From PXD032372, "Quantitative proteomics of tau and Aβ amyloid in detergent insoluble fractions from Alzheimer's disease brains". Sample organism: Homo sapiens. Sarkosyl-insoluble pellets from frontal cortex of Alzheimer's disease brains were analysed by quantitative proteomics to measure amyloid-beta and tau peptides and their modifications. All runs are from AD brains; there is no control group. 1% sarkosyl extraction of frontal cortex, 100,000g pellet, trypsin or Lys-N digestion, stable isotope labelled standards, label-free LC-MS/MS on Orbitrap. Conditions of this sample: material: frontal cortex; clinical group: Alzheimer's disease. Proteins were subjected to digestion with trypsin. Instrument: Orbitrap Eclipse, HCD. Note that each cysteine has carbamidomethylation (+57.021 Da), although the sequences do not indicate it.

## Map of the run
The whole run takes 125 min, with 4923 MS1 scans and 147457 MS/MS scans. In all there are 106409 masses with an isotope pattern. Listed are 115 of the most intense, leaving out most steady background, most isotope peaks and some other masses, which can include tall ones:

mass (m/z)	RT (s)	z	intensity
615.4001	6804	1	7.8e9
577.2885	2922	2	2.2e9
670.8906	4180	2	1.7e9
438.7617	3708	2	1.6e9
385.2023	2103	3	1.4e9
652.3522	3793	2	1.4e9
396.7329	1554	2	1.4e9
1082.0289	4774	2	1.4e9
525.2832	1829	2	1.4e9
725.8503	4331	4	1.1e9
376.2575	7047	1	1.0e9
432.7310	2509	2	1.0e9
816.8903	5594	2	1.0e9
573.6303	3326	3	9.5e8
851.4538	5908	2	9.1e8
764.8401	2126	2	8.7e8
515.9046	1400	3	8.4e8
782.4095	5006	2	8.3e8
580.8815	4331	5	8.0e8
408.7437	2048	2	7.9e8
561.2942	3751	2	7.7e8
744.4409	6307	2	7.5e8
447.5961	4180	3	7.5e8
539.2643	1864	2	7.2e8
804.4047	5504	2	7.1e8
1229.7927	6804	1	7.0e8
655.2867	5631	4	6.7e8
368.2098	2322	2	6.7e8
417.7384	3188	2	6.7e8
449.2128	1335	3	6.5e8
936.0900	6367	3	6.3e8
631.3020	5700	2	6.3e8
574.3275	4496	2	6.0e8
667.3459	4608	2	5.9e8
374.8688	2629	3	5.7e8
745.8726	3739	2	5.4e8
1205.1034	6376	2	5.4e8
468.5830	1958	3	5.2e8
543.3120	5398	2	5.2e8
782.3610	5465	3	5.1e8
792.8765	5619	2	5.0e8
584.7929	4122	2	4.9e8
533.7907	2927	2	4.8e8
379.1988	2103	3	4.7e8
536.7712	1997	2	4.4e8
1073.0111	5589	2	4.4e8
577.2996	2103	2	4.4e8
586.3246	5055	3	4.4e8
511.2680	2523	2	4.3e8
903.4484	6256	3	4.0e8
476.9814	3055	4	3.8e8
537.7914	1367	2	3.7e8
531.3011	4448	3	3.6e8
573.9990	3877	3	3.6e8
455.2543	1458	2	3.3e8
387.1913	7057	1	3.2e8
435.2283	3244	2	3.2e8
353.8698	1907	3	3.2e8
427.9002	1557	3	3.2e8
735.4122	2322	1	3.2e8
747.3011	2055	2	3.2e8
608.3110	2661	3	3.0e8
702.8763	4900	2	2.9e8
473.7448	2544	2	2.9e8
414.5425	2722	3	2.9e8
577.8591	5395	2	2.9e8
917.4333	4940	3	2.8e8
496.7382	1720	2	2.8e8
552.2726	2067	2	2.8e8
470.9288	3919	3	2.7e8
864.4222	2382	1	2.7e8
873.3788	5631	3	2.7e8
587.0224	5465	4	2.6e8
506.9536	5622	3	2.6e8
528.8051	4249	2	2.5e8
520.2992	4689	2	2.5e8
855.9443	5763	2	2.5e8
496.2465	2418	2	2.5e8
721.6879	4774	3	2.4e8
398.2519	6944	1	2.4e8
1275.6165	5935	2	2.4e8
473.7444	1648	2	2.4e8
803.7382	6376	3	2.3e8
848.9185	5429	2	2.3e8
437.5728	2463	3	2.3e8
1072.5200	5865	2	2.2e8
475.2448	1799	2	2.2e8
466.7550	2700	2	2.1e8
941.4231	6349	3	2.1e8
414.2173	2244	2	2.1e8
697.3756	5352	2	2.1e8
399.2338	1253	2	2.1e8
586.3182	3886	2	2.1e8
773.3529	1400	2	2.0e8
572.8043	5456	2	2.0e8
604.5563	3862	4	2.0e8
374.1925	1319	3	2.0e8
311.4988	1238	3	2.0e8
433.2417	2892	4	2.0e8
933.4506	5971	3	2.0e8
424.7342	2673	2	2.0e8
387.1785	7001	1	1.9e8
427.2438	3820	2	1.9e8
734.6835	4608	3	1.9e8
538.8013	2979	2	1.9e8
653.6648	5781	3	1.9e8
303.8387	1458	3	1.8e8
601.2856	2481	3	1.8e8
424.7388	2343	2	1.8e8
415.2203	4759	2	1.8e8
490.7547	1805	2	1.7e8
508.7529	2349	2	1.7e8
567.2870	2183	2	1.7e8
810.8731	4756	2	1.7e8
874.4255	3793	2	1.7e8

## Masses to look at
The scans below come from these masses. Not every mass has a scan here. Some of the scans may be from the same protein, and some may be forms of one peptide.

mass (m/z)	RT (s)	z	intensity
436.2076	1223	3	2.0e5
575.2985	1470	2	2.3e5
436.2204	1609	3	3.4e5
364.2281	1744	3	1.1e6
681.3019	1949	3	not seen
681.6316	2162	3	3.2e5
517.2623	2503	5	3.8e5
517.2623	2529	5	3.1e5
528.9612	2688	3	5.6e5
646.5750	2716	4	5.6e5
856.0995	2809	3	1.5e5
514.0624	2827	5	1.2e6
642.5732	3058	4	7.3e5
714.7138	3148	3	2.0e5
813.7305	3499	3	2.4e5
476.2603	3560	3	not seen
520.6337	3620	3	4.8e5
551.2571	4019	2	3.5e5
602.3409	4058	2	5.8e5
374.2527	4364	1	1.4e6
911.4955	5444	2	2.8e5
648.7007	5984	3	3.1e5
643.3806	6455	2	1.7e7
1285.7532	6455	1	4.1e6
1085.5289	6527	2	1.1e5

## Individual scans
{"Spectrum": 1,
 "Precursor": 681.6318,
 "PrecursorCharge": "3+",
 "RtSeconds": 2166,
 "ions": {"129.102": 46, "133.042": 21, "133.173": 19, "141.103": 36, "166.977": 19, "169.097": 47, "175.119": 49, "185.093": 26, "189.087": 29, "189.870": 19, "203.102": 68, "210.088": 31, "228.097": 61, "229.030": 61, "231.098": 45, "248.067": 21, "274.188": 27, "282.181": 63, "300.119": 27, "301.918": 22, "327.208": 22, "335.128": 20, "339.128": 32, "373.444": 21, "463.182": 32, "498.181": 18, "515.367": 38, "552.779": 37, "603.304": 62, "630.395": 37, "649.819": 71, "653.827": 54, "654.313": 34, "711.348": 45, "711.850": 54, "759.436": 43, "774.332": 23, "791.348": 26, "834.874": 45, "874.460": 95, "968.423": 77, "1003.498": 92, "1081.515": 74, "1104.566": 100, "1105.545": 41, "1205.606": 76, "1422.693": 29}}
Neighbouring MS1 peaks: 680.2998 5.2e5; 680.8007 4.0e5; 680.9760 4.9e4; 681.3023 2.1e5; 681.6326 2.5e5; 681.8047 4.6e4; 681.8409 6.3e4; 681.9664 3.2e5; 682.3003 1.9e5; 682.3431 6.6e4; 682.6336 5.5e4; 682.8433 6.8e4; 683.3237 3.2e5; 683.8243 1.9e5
ID: GSTESCN(+0.98)TTTEDEDLKVR
P(correct): 98%
Close rivals: none
Fragment annotation: imm. C(cam) (133.042); y1 (175.119); int(TT-H2O) (185.093); int(ST) (189.087); int(TT) (203.102); b3-H2O (228.097); int(TE) (231.098); y2 (274.188); y4 (515.367); y9 2+ (552.779); y10 2+ (603.304); y5 (630.395); y11 2+ (653.827); y12 2+ (711.348); y12 2+ isotope (711.850); y6 (759.436); y13 2+ (791.348); y14 2+ (834.874); y7 (874.460); y8 (1003.498); y9 (1104.566); y10 (1205.606)

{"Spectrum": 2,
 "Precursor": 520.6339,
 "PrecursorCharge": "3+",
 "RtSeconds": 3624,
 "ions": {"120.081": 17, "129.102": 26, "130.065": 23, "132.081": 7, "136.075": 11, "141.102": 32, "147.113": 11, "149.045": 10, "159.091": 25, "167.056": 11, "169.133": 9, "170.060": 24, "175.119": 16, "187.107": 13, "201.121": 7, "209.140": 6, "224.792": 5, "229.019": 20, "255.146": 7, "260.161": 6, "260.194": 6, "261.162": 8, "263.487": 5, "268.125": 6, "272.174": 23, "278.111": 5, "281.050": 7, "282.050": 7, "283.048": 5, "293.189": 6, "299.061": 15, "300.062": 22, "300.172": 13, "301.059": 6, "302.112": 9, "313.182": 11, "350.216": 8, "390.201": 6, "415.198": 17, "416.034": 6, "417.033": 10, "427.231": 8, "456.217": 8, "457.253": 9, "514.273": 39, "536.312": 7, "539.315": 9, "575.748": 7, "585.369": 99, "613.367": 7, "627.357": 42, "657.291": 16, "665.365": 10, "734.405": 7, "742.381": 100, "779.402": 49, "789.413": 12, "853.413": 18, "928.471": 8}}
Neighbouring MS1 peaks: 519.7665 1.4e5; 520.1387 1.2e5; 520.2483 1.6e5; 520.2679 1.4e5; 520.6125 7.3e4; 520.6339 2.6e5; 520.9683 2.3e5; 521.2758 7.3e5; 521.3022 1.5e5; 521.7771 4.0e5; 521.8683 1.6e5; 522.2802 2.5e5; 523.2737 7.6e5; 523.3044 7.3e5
ID: VLHVSENPVPLTVR
P(correct): 90%
Close rivals: none
Fragment annotation: y1 (175.119); y5 2+ (293.189); b3 (350.216); b7 2+ (390.201); b5 (536.312); y5 (585.369); b6 (665.365); b7 (779.402)
Probable co-eluting peptide: LWDIGGQPR (2+), giving b2 (300.172); b3 (415.198); y4 (457.253); y5 (514.273); y6 (627.357); y7 (742.381)

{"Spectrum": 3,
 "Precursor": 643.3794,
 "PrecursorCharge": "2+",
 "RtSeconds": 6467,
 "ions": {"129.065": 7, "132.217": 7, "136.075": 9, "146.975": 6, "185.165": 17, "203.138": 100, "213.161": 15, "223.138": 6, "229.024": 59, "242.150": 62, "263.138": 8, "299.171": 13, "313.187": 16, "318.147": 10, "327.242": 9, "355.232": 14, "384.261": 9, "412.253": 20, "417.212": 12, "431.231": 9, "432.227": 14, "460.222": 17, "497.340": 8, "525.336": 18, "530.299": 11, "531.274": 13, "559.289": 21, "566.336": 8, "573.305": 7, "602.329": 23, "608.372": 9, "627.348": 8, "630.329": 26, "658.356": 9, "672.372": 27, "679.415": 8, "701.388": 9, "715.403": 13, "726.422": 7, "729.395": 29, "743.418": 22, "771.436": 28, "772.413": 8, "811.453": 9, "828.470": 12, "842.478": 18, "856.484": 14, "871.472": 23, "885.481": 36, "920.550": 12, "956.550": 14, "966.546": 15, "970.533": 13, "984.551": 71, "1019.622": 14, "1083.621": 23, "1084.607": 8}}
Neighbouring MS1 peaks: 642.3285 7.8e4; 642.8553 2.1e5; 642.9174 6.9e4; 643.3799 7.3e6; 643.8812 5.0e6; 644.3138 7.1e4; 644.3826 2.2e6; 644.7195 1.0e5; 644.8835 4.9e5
ID: GAIIGLM(+15.99)VGGVVIA
P(correct): 99%
Close rivals: none
Fragment annotation: b2 (129.065); int(VI-CO) (185.165); y2 (203.138); int(VI) (213.161); b3 (242.150); int(VGGV) (313.187); int(GLM(+15.99)) (318.147); b4 (355.232); a5 (384.261); b5 (412.253); int(GLM(+15.99)V) (417.212); int(IGLM(+15.99)) (431.231); a6 (497.340); b6 (525.336); b7-CH4SO (608.372); b7 (672.372); b8 (771.436); b9 (828.470); b10 (885.481); b11-CH4SO (920.550); a11 (956.550); b11-H2O (966.546); b11 (984.551); b12-CH4SO (1019.622); b12 (1083.621)

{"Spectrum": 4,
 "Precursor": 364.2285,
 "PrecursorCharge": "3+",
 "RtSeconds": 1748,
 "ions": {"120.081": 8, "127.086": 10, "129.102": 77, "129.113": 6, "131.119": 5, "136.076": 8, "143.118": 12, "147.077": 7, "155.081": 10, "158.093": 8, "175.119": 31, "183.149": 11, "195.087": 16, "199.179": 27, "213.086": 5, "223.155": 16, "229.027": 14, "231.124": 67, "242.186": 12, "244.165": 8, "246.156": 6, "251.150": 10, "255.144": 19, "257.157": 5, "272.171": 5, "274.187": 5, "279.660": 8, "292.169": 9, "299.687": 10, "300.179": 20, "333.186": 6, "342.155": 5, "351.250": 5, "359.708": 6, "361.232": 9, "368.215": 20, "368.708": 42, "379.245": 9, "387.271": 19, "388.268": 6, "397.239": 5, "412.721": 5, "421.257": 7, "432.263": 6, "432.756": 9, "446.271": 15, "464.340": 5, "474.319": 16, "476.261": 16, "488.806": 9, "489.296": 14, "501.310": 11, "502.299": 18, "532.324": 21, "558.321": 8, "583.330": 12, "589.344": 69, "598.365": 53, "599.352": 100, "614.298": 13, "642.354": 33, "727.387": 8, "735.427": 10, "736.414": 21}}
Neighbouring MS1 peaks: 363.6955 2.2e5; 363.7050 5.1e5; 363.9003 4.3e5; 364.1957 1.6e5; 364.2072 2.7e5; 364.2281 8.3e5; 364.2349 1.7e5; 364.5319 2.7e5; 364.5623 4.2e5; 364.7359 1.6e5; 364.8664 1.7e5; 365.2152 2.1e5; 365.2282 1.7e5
ID: LHKLVVEPR
P(correct): 85%
Close rivals: another sequence or form 15%
Fragment annotation: imm. R (129.113); y1-NH3 (158.093); y1 (175.119); a2 (223.155); b2 (251.150); y2-NH3 (255.144); y2 (272.171); y5 2+ (300.179); a3 (351.250); b3-H2O (361.232); b3 (379.245); b4-H2O (474.319); y8 2+ (489.296); y5 (599.352)
Probable co-eluting peptide: LLKHPNIVR (3+), giving y2 (274.187); y3 (387.271); y4 (501.310); y5 (598.365); y6 (735.427)

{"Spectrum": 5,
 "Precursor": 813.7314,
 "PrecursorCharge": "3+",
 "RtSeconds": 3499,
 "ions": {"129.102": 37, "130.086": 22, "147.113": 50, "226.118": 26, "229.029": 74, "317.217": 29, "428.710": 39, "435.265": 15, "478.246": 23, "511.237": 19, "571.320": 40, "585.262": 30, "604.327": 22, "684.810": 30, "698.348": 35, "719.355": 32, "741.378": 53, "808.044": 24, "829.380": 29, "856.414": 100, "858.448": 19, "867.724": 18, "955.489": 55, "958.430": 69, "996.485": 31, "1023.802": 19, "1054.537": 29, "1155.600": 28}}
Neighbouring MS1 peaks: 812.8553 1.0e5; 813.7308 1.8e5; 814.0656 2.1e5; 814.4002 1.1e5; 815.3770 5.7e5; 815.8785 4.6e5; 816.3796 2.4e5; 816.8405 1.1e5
ID: SSSSVHLMEPQTTVVHN(+0.98)ATDGIK
P(correct): 98%
Close rivals: none
Fragment annotation: y1-H2O (129.102); y1-NH3 (130.086); y1 (147.113); int(PQ) (226.118); y3 (317.217); y8 2+ (428.710); y9 2+ (478.246); b6 (585.262); y6 (604.327); b13-NH3 2+ (684.810); b7 (698.348); y7 (719.355); y14 2+ (741.378); precursor-NH3 3+ (808.044); b8 (829.380); y8 (856.414); y9 (955.489); b9 (958.430); y18 2+ (996.485); y10 (1054.537); y11 (1155.600)

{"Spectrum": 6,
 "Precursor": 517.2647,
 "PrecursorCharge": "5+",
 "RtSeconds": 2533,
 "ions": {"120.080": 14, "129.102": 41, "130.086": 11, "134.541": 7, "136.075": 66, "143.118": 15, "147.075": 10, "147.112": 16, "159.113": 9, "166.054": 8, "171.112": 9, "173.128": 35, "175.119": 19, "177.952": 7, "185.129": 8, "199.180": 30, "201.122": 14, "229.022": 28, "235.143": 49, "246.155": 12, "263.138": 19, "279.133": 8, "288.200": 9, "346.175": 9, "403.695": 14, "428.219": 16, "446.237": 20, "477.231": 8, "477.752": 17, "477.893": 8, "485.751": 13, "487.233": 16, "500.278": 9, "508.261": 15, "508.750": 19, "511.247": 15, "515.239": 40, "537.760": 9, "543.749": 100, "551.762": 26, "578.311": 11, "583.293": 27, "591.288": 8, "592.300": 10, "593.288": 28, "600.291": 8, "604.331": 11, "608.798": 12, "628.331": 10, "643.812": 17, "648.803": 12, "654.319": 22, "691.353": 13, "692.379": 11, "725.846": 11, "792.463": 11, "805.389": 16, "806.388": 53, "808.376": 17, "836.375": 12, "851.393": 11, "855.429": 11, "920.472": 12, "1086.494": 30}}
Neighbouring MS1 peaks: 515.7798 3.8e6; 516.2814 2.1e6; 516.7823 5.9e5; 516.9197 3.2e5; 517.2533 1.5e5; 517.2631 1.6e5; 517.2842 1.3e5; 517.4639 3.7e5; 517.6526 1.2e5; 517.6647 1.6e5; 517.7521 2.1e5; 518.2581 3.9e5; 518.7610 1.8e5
ID: KSSSSVHLM(+15.99)EPQTTVVHNATDGIK
P(correct): 90%
Close rivals: none
Fragment annotation: y1-H2O (129.102); y1-NH3 (130.086); y1 (147.112); y3 2+ (159.113); y8 2+ (428.219); b5 (477.231); y9 2+ (477.752); b9 2+ (487.233); b10 2+ (551.762); b11-H2O 2+ (591.288); b11 2+ (600.291); y6 (604.331); y12 2+ (628.331); b15-NH3 2+ (806.388); y8 (855.429)

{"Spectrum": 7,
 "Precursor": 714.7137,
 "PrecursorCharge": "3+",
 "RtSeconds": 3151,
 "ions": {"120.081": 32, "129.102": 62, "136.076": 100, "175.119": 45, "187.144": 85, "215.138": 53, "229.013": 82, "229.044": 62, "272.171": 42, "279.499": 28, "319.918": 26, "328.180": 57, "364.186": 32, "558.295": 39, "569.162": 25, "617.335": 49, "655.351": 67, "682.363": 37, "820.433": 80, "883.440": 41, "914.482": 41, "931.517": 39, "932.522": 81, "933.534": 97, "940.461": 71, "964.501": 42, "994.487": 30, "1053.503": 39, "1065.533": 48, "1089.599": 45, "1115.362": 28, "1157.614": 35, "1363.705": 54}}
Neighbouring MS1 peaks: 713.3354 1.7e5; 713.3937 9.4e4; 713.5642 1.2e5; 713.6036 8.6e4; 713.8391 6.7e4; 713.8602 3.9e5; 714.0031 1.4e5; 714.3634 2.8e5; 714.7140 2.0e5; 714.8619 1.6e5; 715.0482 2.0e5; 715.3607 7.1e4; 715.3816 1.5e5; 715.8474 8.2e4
ID: TLTYTAKPVGGIGGGGGPPTGAGR
P(correct): 90%
Close rivals: none
Fragment annotation: imm. Y (136.076); y1 (175.119); a2 (187.144); b2 (215.138); y7 2+ (328.180); y6 (558.295); y7 (655.351); y17 2+ (682.363); y11 (883.440); y12 (940.461); y22 2+ (964.501); b11 (1089.599); y17 (1363.705)

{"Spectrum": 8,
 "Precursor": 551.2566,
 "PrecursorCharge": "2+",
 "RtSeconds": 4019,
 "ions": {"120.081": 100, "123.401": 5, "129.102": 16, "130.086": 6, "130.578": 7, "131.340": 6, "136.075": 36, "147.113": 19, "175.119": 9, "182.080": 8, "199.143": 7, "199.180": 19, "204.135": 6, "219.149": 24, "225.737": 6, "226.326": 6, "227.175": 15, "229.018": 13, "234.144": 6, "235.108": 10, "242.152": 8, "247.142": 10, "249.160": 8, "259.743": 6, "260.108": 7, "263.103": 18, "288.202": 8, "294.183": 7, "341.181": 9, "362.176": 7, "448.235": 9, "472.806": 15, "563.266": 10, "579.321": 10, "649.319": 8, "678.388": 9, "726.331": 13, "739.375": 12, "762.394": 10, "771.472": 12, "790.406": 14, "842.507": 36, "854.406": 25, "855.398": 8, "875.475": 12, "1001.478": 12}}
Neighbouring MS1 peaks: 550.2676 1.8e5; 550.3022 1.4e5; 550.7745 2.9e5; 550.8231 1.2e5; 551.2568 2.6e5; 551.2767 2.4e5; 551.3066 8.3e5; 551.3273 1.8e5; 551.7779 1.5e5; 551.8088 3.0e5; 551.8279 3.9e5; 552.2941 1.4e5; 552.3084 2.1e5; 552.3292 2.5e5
ID: FDLYDVDSK
P(correct): 99%
Close rivals: none
Fragment annotation: imm. F (120.081); y1-H2O (129.102); y1-NH3 (130.086); imm. Y (136.075); y1 (147.113); y2 (234.144); a2 (235.108); b2 (263.103); y4 (448.235); y5 (563.266); y6 (726.331)

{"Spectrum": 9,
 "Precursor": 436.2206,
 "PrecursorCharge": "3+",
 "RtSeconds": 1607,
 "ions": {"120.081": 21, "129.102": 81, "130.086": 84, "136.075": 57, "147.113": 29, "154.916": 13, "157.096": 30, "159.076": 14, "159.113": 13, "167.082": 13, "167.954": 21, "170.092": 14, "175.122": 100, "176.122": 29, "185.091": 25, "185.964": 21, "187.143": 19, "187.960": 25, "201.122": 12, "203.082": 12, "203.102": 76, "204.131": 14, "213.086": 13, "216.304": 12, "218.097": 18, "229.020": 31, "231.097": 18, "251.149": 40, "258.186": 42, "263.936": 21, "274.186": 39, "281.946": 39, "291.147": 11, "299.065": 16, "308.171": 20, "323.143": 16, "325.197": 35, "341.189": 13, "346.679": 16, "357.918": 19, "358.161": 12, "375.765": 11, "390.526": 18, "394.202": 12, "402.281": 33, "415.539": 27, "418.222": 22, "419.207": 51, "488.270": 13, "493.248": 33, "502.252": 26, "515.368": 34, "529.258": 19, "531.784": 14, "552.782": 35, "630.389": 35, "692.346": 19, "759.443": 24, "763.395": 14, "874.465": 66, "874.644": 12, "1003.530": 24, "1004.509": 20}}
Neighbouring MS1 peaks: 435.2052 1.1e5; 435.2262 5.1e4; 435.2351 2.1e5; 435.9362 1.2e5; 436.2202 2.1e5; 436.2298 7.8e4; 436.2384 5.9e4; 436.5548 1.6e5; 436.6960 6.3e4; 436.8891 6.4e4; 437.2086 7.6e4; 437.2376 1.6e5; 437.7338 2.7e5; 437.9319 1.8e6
Against scan 1, the neutral mass is about 736.23 Da lighter. Recurring here: scan 1's y1, y2, y4, y5, y6, y7 and y9 2+.
ID: TTTEDEDLKVR
P(correct): 99%
Close rivals: none
Fragment annotation: y1 (175.122); b2-H2O (185.091); b2 (203.102); y4 2+ (258.186); y2 (274.186); int(EDL) (358.161); y3 (402.281); y8-H2O 2+ (493.248); y8 2+ (502.252); y4 (515.368); y9 2+ (552.782); y5 (630.389); y6 (759.443); y7 (874.465)

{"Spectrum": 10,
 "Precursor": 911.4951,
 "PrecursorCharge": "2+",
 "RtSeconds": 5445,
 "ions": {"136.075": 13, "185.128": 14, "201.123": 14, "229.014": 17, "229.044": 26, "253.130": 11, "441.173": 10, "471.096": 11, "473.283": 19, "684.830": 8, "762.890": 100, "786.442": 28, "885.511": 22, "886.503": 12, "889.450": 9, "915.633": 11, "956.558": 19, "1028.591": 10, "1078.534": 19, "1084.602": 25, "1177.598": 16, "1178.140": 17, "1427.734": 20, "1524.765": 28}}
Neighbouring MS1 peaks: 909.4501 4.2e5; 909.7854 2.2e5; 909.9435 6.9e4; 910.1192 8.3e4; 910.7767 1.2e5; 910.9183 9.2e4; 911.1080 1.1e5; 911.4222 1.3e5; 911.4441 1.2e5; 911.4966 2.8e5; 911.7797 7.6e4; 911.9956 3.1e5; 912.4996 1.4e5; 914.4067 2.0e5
ID: LALPGGGGDGAAVAEIGALGR
P(correct): 90%
Close rivals: none
Fragment annotation: b2 (185.128); int(PGGGGD) (441.173); y5 (473.283); y18 2+ (762.890); y8 (786.442); y9 (885.511); y10 (956.558); y12 (1084.602); y17 (1427.734); y18 (1524.765)

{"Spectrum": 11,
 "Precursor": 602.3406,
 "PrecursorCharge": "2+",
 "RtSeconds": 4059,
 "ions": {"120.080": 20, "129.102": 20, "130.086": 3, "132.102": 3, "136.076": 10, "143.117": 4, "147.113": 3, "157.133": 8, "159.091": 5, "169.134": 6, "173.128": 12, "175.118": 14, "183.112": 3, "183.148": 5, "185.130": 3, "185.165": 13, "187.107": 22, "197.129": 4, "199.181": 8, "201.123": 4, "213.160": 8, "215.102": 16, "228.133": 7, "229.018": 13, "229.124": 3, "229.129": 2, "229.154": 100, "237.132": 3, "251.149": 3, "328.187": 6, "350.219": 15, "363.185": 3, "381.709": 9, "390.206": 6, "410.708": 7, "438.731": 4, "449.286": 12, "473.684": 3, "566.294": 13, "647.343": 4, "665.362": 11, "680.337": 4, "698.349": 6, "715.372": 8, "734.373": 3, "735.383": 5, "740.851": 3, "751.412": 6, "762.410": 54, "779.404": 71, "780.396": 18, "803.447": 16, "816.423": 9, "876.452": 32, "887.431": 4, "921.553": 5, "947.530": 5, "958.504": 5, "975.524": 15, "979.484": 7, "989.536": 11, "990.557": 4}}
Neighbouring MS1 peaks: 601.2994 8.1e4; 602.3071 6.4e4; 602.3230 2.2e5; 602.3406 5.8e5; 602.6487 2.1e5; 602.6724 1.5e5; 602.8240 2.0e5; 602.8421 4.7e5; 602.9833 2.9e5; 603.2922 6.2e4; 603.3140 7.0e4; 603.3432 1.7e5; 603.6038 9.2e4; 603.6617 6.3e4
Compared with scan 2, the neutral mass is about 356.21 Da lighter. The peaks in common include that scan's b3, b6, b7 and b7 2+. Moved by the same mass: scan 2's y5 to 229.154 (y2 here).
ID: VLHVSENPVPL
P(correct): 99%
Close rivals: none
Fragment annotation: y1 (132.102); int(PV-CO) (169.134); a2 (185.165); int(VS) (187.107); int(PV) (197.129); b2 (213.160); y2 (229.154); int(HV) (237.132); int(LH) (251.149); b3 (350.219); b7 2+ (390.206); b8 2+ (438.731); b4 (449.286); b6-H2O (647.343); b6 (665.362); a7 (751.412); b7 (779.404); b8 (876.452); a9 (947.530); b9-NH3 (958.504); b9 (975.524)

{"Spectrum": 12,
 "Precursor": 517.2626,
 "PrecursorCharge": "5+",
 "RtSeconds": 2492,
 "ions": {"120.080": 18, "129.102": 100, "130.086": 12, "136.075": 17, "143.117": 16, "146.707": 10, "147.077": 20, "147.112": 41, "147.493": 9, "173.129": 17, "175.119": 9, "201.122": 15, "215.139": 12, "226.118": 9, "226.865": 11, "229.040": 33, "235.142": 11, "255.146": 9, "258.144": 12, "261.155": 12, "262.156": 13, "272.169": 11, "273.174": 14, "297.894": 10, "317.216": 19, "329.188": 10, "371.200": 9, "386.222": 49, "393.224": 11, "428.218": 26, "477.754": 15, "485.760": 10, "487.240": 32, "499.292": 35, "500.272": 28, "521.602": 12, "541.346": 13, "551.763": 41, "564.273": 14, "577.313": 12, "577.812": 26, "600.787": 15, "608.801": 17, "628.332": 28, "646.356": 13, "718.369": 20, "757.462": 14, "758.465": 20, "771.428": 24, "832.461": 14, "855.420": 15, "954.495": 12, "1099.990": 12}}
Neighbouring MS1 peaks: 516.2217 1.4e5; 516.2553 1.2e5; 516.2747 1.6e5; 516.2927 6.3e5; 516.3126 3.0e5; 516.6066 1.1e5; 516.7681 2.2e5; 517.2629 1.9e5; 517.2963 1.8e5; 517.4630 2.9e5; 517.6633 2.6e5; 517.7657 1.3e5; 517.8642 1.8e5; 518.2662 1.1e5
The same precursor as scan 6. The peaks in common include that scan's b9 2+, b10 2+, y1, y8, y8 2+, y9 2+ and y12 2+.
ID: KSSSSVHLM(+15.99)EPQTTVVHNATDGIK
P(correct): 90%
Close rivals: none
Fragment annotation: y1-H2O (129.102); y1-NH3 (130.086); y1 (147.112); y5-H2O 2+ (258.144); y3 (317.216); y8 2+ (428.218); y9 2+ (477.754); b9 2+ (487.240); b10 2+ (551.763); y11 2+ (577.812); y12 2+ (628.332); y7 (718.369); y8 (855.420); y9 (954.495)

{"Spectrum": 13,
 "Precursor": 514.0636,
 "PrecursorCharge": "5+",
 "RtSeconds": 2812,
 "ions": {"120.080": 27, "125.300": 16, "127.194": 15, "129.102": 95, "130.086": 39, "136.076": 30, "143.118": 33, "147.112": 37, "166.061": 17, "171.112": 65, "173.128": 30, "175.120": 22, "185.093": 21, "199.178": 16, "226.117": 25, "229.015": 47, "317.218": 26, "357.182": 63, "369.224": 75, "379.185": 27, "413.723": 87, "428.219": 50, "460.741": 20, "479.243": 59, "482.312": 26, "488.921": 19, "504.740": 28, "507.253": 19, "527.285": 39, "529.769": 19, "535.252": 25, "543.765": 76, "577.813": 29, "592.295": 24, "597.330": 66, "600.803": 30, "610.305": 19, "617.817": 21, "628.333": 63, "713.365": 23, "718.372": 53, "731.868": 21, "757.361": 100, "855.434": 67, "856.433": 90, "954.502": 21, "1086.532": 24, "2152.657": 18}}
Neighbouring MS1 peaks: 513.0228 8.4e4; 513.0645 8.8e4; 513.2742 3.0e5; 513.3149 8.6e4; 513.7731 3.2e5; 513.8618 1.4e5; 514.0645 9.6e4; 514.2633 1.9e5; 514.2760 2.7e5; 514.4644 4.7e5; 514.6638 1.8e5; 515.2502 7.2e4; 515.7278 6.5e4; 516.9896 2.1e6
Relative to scan 12, the neutral mass is about 16.00 Da lighter. Recurring here: scan 12's y1, y3, y7, y8, y8 2+, y9, y11 2+ and y12 2+. Shifted by that mass, divided by the ion's charge: scan 12's b9 2+ to 479.243, b10 2+ to 543.765.
ID: KSSSSVHLMEPQTTVVHNATDGIK
P(correct): 99%
Close rivals: none
Fragment annotation: y1-H2O (129.102); y1-NH3 (130.086); int(GI-CO) (143.118); y1 (147.112); int(GI) (171.112); int(PQ) (226.117); y3 (317.218); b7 2+ (357.182); b8 2+ (413.723); y8 2+ (428.219); b9 2+ (479.243); y10 2+ (527.285); b10-NH3 2+ (535.252); b10 2+ (543.765); y11 2+ (577.813); b11 2+ (592.295); y12 2+ (628.333); b7 (713.365); y7 (718.372); b14 2+ (757.361); y8 (855.434); b16 2+ (856.433); y9 (954.502); b10 (1086.532)

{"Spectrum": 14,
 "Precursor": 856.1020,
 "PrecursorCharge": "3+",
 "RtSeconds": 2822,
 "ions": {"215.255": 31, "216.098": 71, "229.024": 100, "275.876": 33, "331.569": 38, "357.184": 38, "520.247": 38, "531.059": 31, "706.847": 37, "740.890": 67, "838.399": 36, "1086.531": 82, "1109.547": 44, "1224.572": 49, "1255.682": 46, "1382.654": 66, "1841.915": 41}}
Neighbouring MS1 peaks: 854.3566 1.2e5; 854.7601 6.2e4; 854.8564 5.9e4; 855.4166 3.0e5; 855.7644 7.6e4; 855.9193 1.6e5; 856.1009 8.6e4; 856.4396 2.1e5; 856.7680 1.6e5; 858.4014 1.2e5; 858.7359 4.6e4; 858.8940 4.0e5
ID: KSSSSVHLMEPQTTVVHNATDGIK
P(correct): 60%
Close rivals: another sequence or form 40%
Fragment annotation: b7 2+ (357.184); b13 2+ (706.847); y14 2+ (740.890); y8-NH3 (838.399); b10 (1086.531); y12 (1255.682)

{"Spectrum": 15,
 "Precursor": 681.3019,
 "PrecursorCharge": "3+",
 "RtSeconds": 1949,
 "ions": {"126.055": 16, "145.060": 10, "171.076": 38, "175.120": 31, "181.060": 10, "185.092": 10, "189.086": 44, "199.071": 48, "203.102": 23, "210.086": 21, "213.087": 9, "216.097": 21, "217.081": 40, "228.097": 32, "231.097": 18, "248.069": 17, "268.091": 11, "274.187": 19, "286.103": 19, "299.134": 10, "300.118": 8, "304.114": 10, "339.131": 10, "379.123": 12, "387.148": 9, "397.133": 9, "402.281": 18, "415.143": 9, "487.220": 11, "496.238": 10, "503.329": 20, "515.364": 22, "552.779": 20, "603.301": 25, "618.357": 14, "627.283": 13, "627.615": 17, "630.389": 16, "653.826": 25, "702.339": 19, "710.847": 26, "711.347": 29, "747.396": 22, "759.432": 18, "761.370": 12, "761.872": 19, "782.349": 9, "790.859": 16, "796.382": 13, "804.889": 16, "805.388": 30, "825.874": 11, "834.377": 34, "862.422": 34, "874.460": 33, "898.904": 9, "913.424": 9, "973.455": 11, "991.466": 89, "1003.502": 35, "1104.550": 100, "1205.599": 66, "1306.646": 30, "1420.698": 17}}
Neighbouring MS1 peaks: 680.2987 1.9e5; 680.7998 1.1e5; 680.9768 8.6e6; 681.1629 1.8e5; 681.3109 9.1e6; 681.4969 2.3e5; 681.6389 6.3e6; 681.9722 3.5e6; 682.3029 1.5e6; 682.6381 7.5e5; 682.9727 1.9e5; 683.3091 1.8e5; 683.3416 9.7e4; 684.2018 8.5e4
Against scan 1, the neutral mass is about 0.99 Da lighter. The peaks in common include scan 1's y6, y7, y8, y9, y9 2+, y10, y10 2+ and y11 2+. Moved by the same mass, divided by the ion's charge: scan 1's y12 2+ to 710.847, y13 2+ to 790.859, y14 2+ to 834.377.
ID: GSTESCNTTTEDEDLKVR
P(correct): 99%
Close rivals: none
Fragment annotation: b2 (145.060); int(ST-H2O) (171.076); y1 (175.120); int(TT-H2O) (185.092); int(ST) (189.086); int(ES-H2O) (199.071); int(TT) (203.102); int(TE-H2O) (213.087); int(NT) (216.097); int(ES) (217.081); b3-H2O (228.097); int(TE) (231.097); int(SC) (248.069); y2 (274.187); y3 (402.281); y4 (515.364); y9 2+ (552.779); y10 2+ (603.301); y5 (630.389); y11 2+ (653.826); y12-NH3 2+ (702.339); y12 2+ (710.847); y12 2+ isotope (711.347); y6 (759.432); y13-NH3 2+ (782.349); y13 2+ (790.859); y14 2+ (834.377); y7 (874.460); y15 2+ (898.904); y8 (1003.502); y9 (1104.550); y10 (1205.599); y11 (1306.646); y12 (1420.698)

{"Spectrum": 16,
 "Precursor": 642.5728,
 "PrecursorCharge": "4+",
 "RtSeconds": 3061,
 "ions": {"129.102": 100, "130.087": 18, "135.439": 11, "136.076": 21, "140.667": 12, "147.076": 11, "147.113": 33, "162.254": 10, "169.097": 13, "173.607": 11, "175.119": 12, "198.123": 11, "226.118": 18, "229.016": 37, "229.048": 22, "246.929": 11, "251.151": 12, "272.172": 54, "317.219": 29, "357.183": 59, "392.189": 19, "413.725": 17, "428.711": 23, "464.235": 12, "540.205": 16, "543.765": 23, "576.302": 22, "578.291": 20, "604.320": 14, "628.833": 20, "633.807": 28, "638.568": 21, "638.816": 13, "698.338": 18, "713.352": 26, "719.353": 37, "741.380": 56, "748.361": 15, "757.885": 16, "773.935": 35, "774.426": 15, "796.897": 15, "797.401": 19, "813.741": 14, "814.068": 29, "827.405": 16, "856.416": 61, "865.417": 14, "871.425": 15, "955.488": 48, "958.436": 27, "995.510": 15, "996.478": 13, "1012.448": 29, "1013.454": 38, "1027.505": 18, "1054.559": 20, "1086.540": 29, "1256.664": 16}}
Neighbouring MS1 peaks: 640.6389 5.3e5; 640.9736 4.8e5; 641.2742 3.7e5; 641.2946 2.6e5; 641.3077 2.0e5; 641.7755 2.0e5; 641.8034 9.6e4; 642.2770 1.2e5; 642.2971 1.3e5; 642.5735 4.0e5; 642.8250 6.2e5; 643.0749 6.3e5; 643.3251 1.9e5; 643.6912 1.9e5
Against scan 13, this peptide measures about 0.98 Da heavier. Recurring here: scan 13's b7, b7 2+, b8 2+, b10, b10 2+, y1 and y3. Shifted by that mass, divided by the ion's charge: that scan's y7 to 719.353, y8 to 856.416, y8 2+ to 428.711, y9 to 955.488, y12 2+ to 628.833.
ID: KSSSSVHLMEPQTTVVHN(+0.98)ATDGIK
P(correct): 98%
Close rivals: none
Fragment annotation: y1-H2O (129.102); y1-NH3 (130.087); y1 (147.113); b2-H2O (198.123); int(PQ) (226.118); int(HL) (251.151); y3 (317.219); b7 2+ (357.183); b8 2+ (413.725); y8 2+ (428.711); b10 2+ (543.765); b6 (576.302); y6 (604.320); y12 2+ (628.833); b13-NH3 2+ (698.338); b7 (713.352); y7 (719.353); y14 2+ (741.380); b14-H2O 2+ (748.361); y15-H2O 2+ (796.897); y15-NH3 2+ (797.401); y23 3+ (813.741); y8 (856.416); y16 2+ (871.425); y9 (955.488); y18 2+ (996.478); y10 (1054.559); b10 (1086.540); y12 (1256.664)

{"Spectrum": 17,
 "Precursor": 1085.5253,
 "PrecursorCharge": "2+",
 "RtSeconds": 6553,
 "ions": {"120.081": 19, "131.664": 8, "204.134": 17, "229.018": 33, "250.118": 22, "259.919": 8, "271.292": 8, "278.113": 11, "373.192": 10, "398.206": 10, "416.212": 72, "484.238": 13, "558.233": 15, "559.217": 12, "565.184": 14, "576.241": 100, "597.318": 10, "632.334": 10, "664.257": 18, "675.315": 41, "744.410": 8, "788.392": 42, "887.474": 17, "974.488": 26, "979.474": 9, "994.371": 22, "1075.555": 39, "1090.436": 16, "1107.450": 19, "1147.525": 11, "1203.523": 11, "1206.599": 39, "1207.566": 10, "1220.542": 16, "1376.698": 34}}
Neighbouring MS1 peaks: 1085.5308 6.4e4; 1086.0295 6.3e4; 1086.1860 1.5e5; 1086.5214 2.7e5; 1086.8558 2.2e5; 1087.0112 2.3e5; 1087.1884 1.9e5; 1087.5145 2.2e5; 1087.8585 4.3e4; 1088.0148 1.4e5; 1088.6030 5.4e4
ID: VAQGYGSLGMMTSVLVCPDGK
P(correct): 90%
Close rivals: none
Fragment annotation: y2 (204.134); int(GYG) (278.113); int(LVC) (373.192); y4-H2O (398.206); y4 (416.212); y5-H2O (558.233); y5-NH3 (559.217); y5 (576.241); y6 (675.315); y7 (788.392); y8 (887.474); y9 (974.488); y10 (1075.555); y11 (1206.599)

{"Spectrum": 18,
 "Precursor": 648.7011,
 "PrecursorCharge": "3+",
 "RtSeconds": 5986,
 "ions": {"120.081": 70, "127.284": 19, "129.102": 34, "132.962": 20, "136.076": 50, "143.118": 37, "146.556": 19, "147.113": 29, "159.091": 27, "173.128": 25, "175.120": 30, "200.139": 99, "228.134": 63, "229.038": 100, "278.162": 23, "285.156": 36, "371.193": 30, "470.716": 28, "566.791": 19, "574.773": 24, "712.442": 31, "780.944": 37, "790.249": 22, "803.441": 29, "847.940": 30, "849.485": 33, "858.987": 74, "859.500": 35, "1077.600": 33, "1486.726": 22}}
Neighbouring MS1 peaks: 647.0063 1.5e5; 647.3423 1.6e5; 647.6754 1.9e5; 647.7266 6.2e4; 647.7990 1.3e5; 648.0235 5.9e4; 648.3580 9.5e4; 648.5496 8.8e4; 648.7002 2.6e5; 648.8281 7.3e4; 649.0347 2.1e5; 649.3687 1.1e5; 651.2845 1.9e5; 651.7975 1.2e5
ID: NLGVIQELVEHGANPLLK
P(correct): 90%
Close rivals: none
Fragment annotation: y1-H2O (129.102); y1 (147.113); a2 (200.139); b2 (228.134); b3 (285.156); int(IQE) (371.193); y7 (712.442); y14 2+ (780.944); y8 (849.485); y16 2+ (858.987); y10 (1077.600)

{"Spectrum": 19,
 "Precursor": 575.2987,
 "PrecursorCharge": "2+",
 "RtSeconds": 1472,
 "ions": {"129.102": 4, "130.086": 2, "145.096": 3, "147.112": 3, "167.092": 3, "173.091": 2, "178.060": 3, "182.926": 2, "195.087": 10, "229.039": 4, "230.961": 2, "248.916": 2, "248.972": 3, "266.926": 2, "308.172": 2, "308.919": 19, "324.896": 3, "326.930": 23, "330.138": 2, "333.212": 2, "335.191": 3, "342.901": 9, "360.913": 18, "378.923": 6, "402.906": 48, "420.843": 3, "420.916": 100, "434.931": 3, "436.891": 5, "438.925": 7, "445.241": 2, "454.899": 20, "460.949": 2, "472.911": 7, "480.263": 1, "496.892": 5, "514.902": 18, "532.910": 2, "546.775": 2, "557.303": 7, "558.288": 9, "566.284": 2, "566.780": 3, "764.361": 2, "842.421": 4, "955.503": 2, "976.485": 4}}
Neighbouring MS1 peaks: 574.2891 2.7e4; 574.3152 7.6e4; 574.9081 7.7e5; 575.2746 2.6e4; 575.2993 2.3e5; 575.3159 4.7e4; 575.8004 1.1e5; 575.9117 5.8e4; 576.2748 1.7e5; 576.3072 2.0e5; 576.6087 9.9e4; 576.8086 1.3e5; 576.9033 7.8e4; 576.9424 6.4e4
ID: GHISGSYITSK
P(correct): 90%
Close rivals: none
Fragment annotation: y1-H2O (129.102); y1-NH3 (130.086); y1 (147.112); a2 (167.092); b2 (195.087); b3 (308.172); y3 (335.191); precursor-NH3 2+ (566.780); y8 (842.421); y9 (955.503)

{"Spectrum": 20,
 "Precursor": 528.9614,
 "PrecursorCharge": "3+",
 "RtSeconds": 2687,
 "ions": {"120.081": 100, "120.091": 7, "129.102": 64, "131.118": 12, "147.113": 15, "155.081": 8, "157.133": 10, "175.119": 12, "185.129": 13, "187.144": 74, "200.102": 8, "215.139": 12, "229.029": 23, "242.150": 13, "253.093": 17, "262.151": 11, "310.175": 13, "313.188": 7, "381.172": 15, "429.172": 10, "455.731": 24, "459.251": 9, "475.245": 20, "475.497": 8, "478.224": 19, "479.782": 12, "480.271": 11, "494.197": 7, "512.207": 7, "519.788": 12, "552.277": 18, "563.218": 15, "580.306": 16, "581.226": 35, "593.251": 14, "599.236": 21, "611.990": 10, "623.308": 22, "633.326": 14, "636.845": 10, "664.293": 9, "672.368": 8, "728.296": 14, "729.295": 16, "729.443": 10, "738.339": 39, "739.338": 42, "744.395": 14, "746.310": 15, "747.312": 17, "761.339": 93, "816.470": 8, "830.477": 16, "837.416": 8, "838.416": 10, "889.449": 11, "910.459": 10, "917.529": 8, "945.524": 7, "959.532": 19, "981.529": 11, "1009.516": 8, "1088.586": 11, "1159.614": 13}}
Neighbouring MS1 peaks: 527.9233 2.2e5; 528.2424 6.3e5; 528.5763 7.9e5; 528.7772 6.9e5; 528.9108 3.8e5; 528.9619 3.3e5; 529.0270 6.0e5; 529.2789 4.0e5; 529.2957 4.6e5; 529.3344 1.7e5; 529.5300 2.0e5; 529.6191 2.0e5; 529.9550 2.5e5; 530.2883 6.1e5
ID: IQALAEETAQNLKR
P(correct): 90%
Close rivals: none
Fragment annotation: y1 (175.119); b2 (242.150); b3 (313.188); y8 2+ (480.271); y10 2+ (580.306); y11 2+ (636.845); y12 2+ (672.368); y6 (729.443); y7 (830.477); b8-H2O (838.416); b9-NH3 (910.459); y8 (959.532); y9 (1088.586); y10 (1159.614)
Probable co-eluting peptide: TLPGM(+15.99)NRPIQVKPADSESR (4+), giving b2 (215.139); y2 (262.151); y4 (478.224); y5 (593.251); y6 (664.293); y7 (761.339)

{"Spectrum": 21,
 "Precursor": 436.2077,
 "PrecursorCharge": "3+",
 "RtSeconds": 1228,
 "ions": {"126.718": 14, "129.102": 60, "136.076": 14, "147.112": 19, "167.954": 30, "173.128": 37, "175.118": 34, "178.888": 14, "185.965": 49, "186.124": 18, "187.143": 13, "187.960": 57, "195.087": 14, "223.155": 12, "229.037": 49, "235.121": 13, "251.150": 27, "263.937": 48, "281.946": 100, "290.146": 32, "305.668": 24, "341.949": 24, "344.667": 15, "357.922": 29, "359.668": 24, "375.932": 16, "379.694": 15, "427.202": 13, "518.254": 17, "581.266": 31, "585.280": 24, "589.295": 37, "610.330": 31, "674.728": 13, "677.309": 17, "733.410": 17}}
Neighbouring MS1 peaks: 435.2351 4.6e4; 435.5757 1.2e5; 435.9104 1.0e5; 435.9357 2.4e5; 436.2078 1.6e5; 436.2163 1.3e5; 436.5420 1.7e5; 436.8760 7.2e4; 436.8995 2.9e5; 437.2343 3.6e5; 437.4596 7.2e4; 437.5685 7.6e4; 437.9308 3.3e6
ID: HLNSEHALDDR
P(correct): 99%
Close rivals: none
Fragment annotation: y1 (175.118); a2 (223.155); b2 (251.150); y2 (290.146); b6 2+ (359.668); y4 (518.254); b5 (581.266); y10 2+ (585.280); y5 (589.295)

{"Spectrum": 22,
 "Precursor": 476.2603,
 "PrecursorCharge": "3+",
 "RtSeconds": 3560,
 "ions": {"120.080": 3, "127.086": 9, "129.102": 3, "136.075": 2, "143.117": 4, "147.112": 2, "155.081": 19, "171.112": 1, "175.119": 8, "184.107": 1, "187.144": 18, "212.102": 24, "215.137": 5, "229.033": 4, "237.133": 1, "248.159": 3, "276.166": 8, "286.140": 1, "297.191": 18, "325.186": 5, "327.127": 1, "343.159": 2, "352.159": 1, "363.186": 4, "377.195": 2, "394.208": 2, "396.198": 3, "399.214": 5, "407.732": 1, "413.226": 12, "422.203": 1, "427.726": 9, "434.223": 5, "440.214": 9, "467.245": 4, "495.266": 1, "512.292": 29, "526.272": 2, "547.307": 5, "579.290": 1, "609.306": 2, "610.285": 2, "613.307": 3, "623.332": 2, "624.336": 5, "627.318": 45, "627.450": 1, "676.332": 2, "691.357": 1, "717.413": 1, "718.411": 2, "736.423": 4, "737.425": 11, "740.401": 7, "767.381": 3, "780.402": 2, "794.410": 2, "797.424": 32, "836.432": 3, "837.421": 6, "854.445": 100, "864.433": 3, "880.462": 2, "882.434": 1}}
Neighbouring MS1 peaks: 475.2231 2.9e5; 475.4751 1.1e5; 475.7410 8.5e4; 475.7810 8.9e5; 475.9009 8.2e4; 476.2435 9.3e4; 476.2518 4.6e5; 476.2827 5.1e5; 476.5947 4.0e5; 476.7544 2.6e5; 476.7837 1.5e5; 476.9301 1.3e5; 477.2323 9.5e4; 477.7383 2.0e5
ID: AFHGISPGLLASEK
P(correct): 90%
Close rivals: none
Fragment annotation: imm. F (120.080); y1-H2O (129.102); y1 (147.112); y3 (363.186); y8 2+ (407.732); y4 (434.223); b5 (526.272); y5 (547.307); b6 (613.307); y7 (717.413); b8 (767.381); b9 (880.462)

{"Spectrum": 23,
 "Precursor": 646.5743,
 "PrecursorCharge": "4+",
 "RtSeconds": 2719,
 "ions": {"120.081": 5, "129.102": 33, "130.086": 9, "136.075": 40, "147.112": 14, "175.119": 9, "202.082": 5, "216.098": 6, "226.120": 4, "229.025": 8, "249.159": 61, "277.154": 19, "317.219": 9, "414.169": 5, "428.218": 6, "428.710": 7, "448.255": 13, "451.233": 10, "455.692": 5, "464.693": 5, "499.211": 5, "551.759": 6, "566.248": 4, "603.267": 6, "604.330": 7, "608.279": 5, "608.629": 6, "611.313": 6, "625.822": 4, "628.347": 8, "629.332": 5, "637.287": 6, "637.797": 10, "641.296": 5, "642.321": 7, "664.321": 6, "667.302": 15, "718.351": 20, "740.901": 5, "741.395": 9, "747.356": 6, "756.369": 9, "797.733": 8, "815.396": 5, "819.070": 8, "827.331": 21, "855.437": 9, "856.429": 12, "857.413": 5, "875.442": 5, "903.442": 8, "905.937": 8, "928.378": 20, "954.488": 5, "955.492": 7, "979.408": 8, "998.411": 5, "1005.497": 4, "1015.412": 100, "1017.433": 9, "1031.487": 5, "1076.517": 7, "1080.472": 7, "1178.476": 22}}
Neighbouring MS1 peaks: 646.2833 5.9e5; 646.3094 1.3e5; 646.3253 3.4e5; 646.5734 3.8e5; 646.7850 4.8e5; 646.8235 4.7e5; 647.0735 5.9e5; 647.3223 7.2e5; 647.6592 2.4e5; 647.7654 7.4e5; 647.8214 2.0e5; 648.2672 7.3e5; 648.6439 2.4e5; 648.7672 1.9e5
ID: KSSSSVHLM(+15.99)EPQTTVVHNATDGIK with an M+1 precursor
P(correct): 40%
Close rivals: KSSSSVHLM(+15.99)EPQTTVVHN(+0.98)ATDGIK 20%; KSSSSVHLM(+15.99)EPQ(+0.98)TTVVHNATDGIK 10%; another sequence or form 30%
Fragment annotation for the leading candidate: y1-H2O (129.102); y1-NH3 (130.086); y1 (147.112); y3 (317.219); y8 2+ (428.218); b10 2+ (551.759); y6 (604.330); y12 2+ (628.347); b12 2+ (664.321); y14 2+ (740.901); b14-H2O 2+ (756.369); y8 (855.437); y9 (954.488); y9 isotope (955.492)

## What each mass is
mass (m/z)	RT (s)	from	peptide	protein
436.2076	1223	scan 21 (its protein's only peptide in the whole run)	HLNSEHALDDR	FOXP1 (rests on one peptide)
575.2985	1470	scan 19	GHISGSYITSK	ZC3H6
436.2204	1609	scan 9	TTTEDEDLKVR	CAMK2G
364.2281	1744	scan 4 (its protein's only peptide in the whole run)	LHKLVVEPR	ZNF280D (rests on one peptide)
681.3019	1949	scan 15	GSTESCNTTTEDEDLKVR	CAMK2G
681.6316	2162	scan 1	GSTESCN(+0.98)TTTEDEDLKVR	CAMK2G
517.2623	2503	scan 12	KSSSSVHLM(+15.99)EPQTTVVHNATDGIK	CAMK2G
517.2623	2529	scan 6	KSSSSVHLM(+15.99)EPQTTVVHNATDGIK	CAMK2G
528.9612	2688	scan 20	IQALAEETAQNLKR	EXOC8
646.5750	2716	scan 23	KSSSSVHLM(+15.99)EPQTTVVHNATDGIK with an M+1 precursor (only a guess)	CAMK2G, if the peptide is right
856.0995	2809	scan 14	KSSSSVHLMEPQTTVVHNATDGIK (uncertain)	CAMK2G, if the peptide is right
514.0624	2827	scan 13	KSSSSVHLMEPQTTVVHNATDGIK	CAMK2G
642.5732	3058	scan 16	KSSSSVHLMEPQTTVVHN(+0.98)ATDGIK	CAMK2G
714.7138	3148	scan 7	TLTYTAKPVGGIGGGGGPPTGAGR	ZBTB4
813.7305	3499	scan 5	SSSSVHLMEPQTTVVHN(+0.98)ATDGIK	CAMK2G
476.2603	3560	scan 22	AFHGISPGLLASEK	ZBTB4
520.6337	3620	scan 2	VLHVSENPVPLTVR	LRRC47
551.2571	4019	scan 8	FDLYDVDSK	CPNE5 (or a close relative)
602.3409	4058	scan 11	VLHVSENPVPL	LRRC47
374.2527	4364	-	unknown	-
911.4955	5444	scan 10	LALPGGGGDGAAVAEIGALGR	ZBTB4
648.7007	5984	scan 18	NLGVIQELVEHGANPLLK	ANKRD16
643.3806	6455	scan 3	GAIIGLM(+15.99)VGGVVIA	APP
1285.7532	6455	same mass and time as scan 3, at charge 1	GAIIGLM(+15.99)VGGVVIA	APP
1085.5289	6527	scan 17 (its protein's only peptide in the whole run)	VAQGYGSLGMMTSVLVCPDGK	IDH1 (rests on one peptide)

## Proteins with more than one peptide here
- Scans 1, 5, 6, 9, 12, 13, 15 and 16: 4 peptides of Isoform 5 of Calcium/calmodulin-dependent protein kinase type II subunit gamma (CAMK2G, Q13555-5). These scans cover residues 354-395 of its 527 residues. Scans 14 and 23 may belong here too.
- Scans 2 and 11: 2 peptides of Leucine-rich repeat-containing protein 47 (LRRC47, Q8N1G4). These scans cover residues 311-324 of its 583 residues.
- Scans 7, 10 and 22: 3 peptides of Zinc finger and BTB domain-containing protein 4 (ZBTB4, Q9P1Z0). These scans cover residues 148-168, 386-399 and 567-590 of its 1013 residues.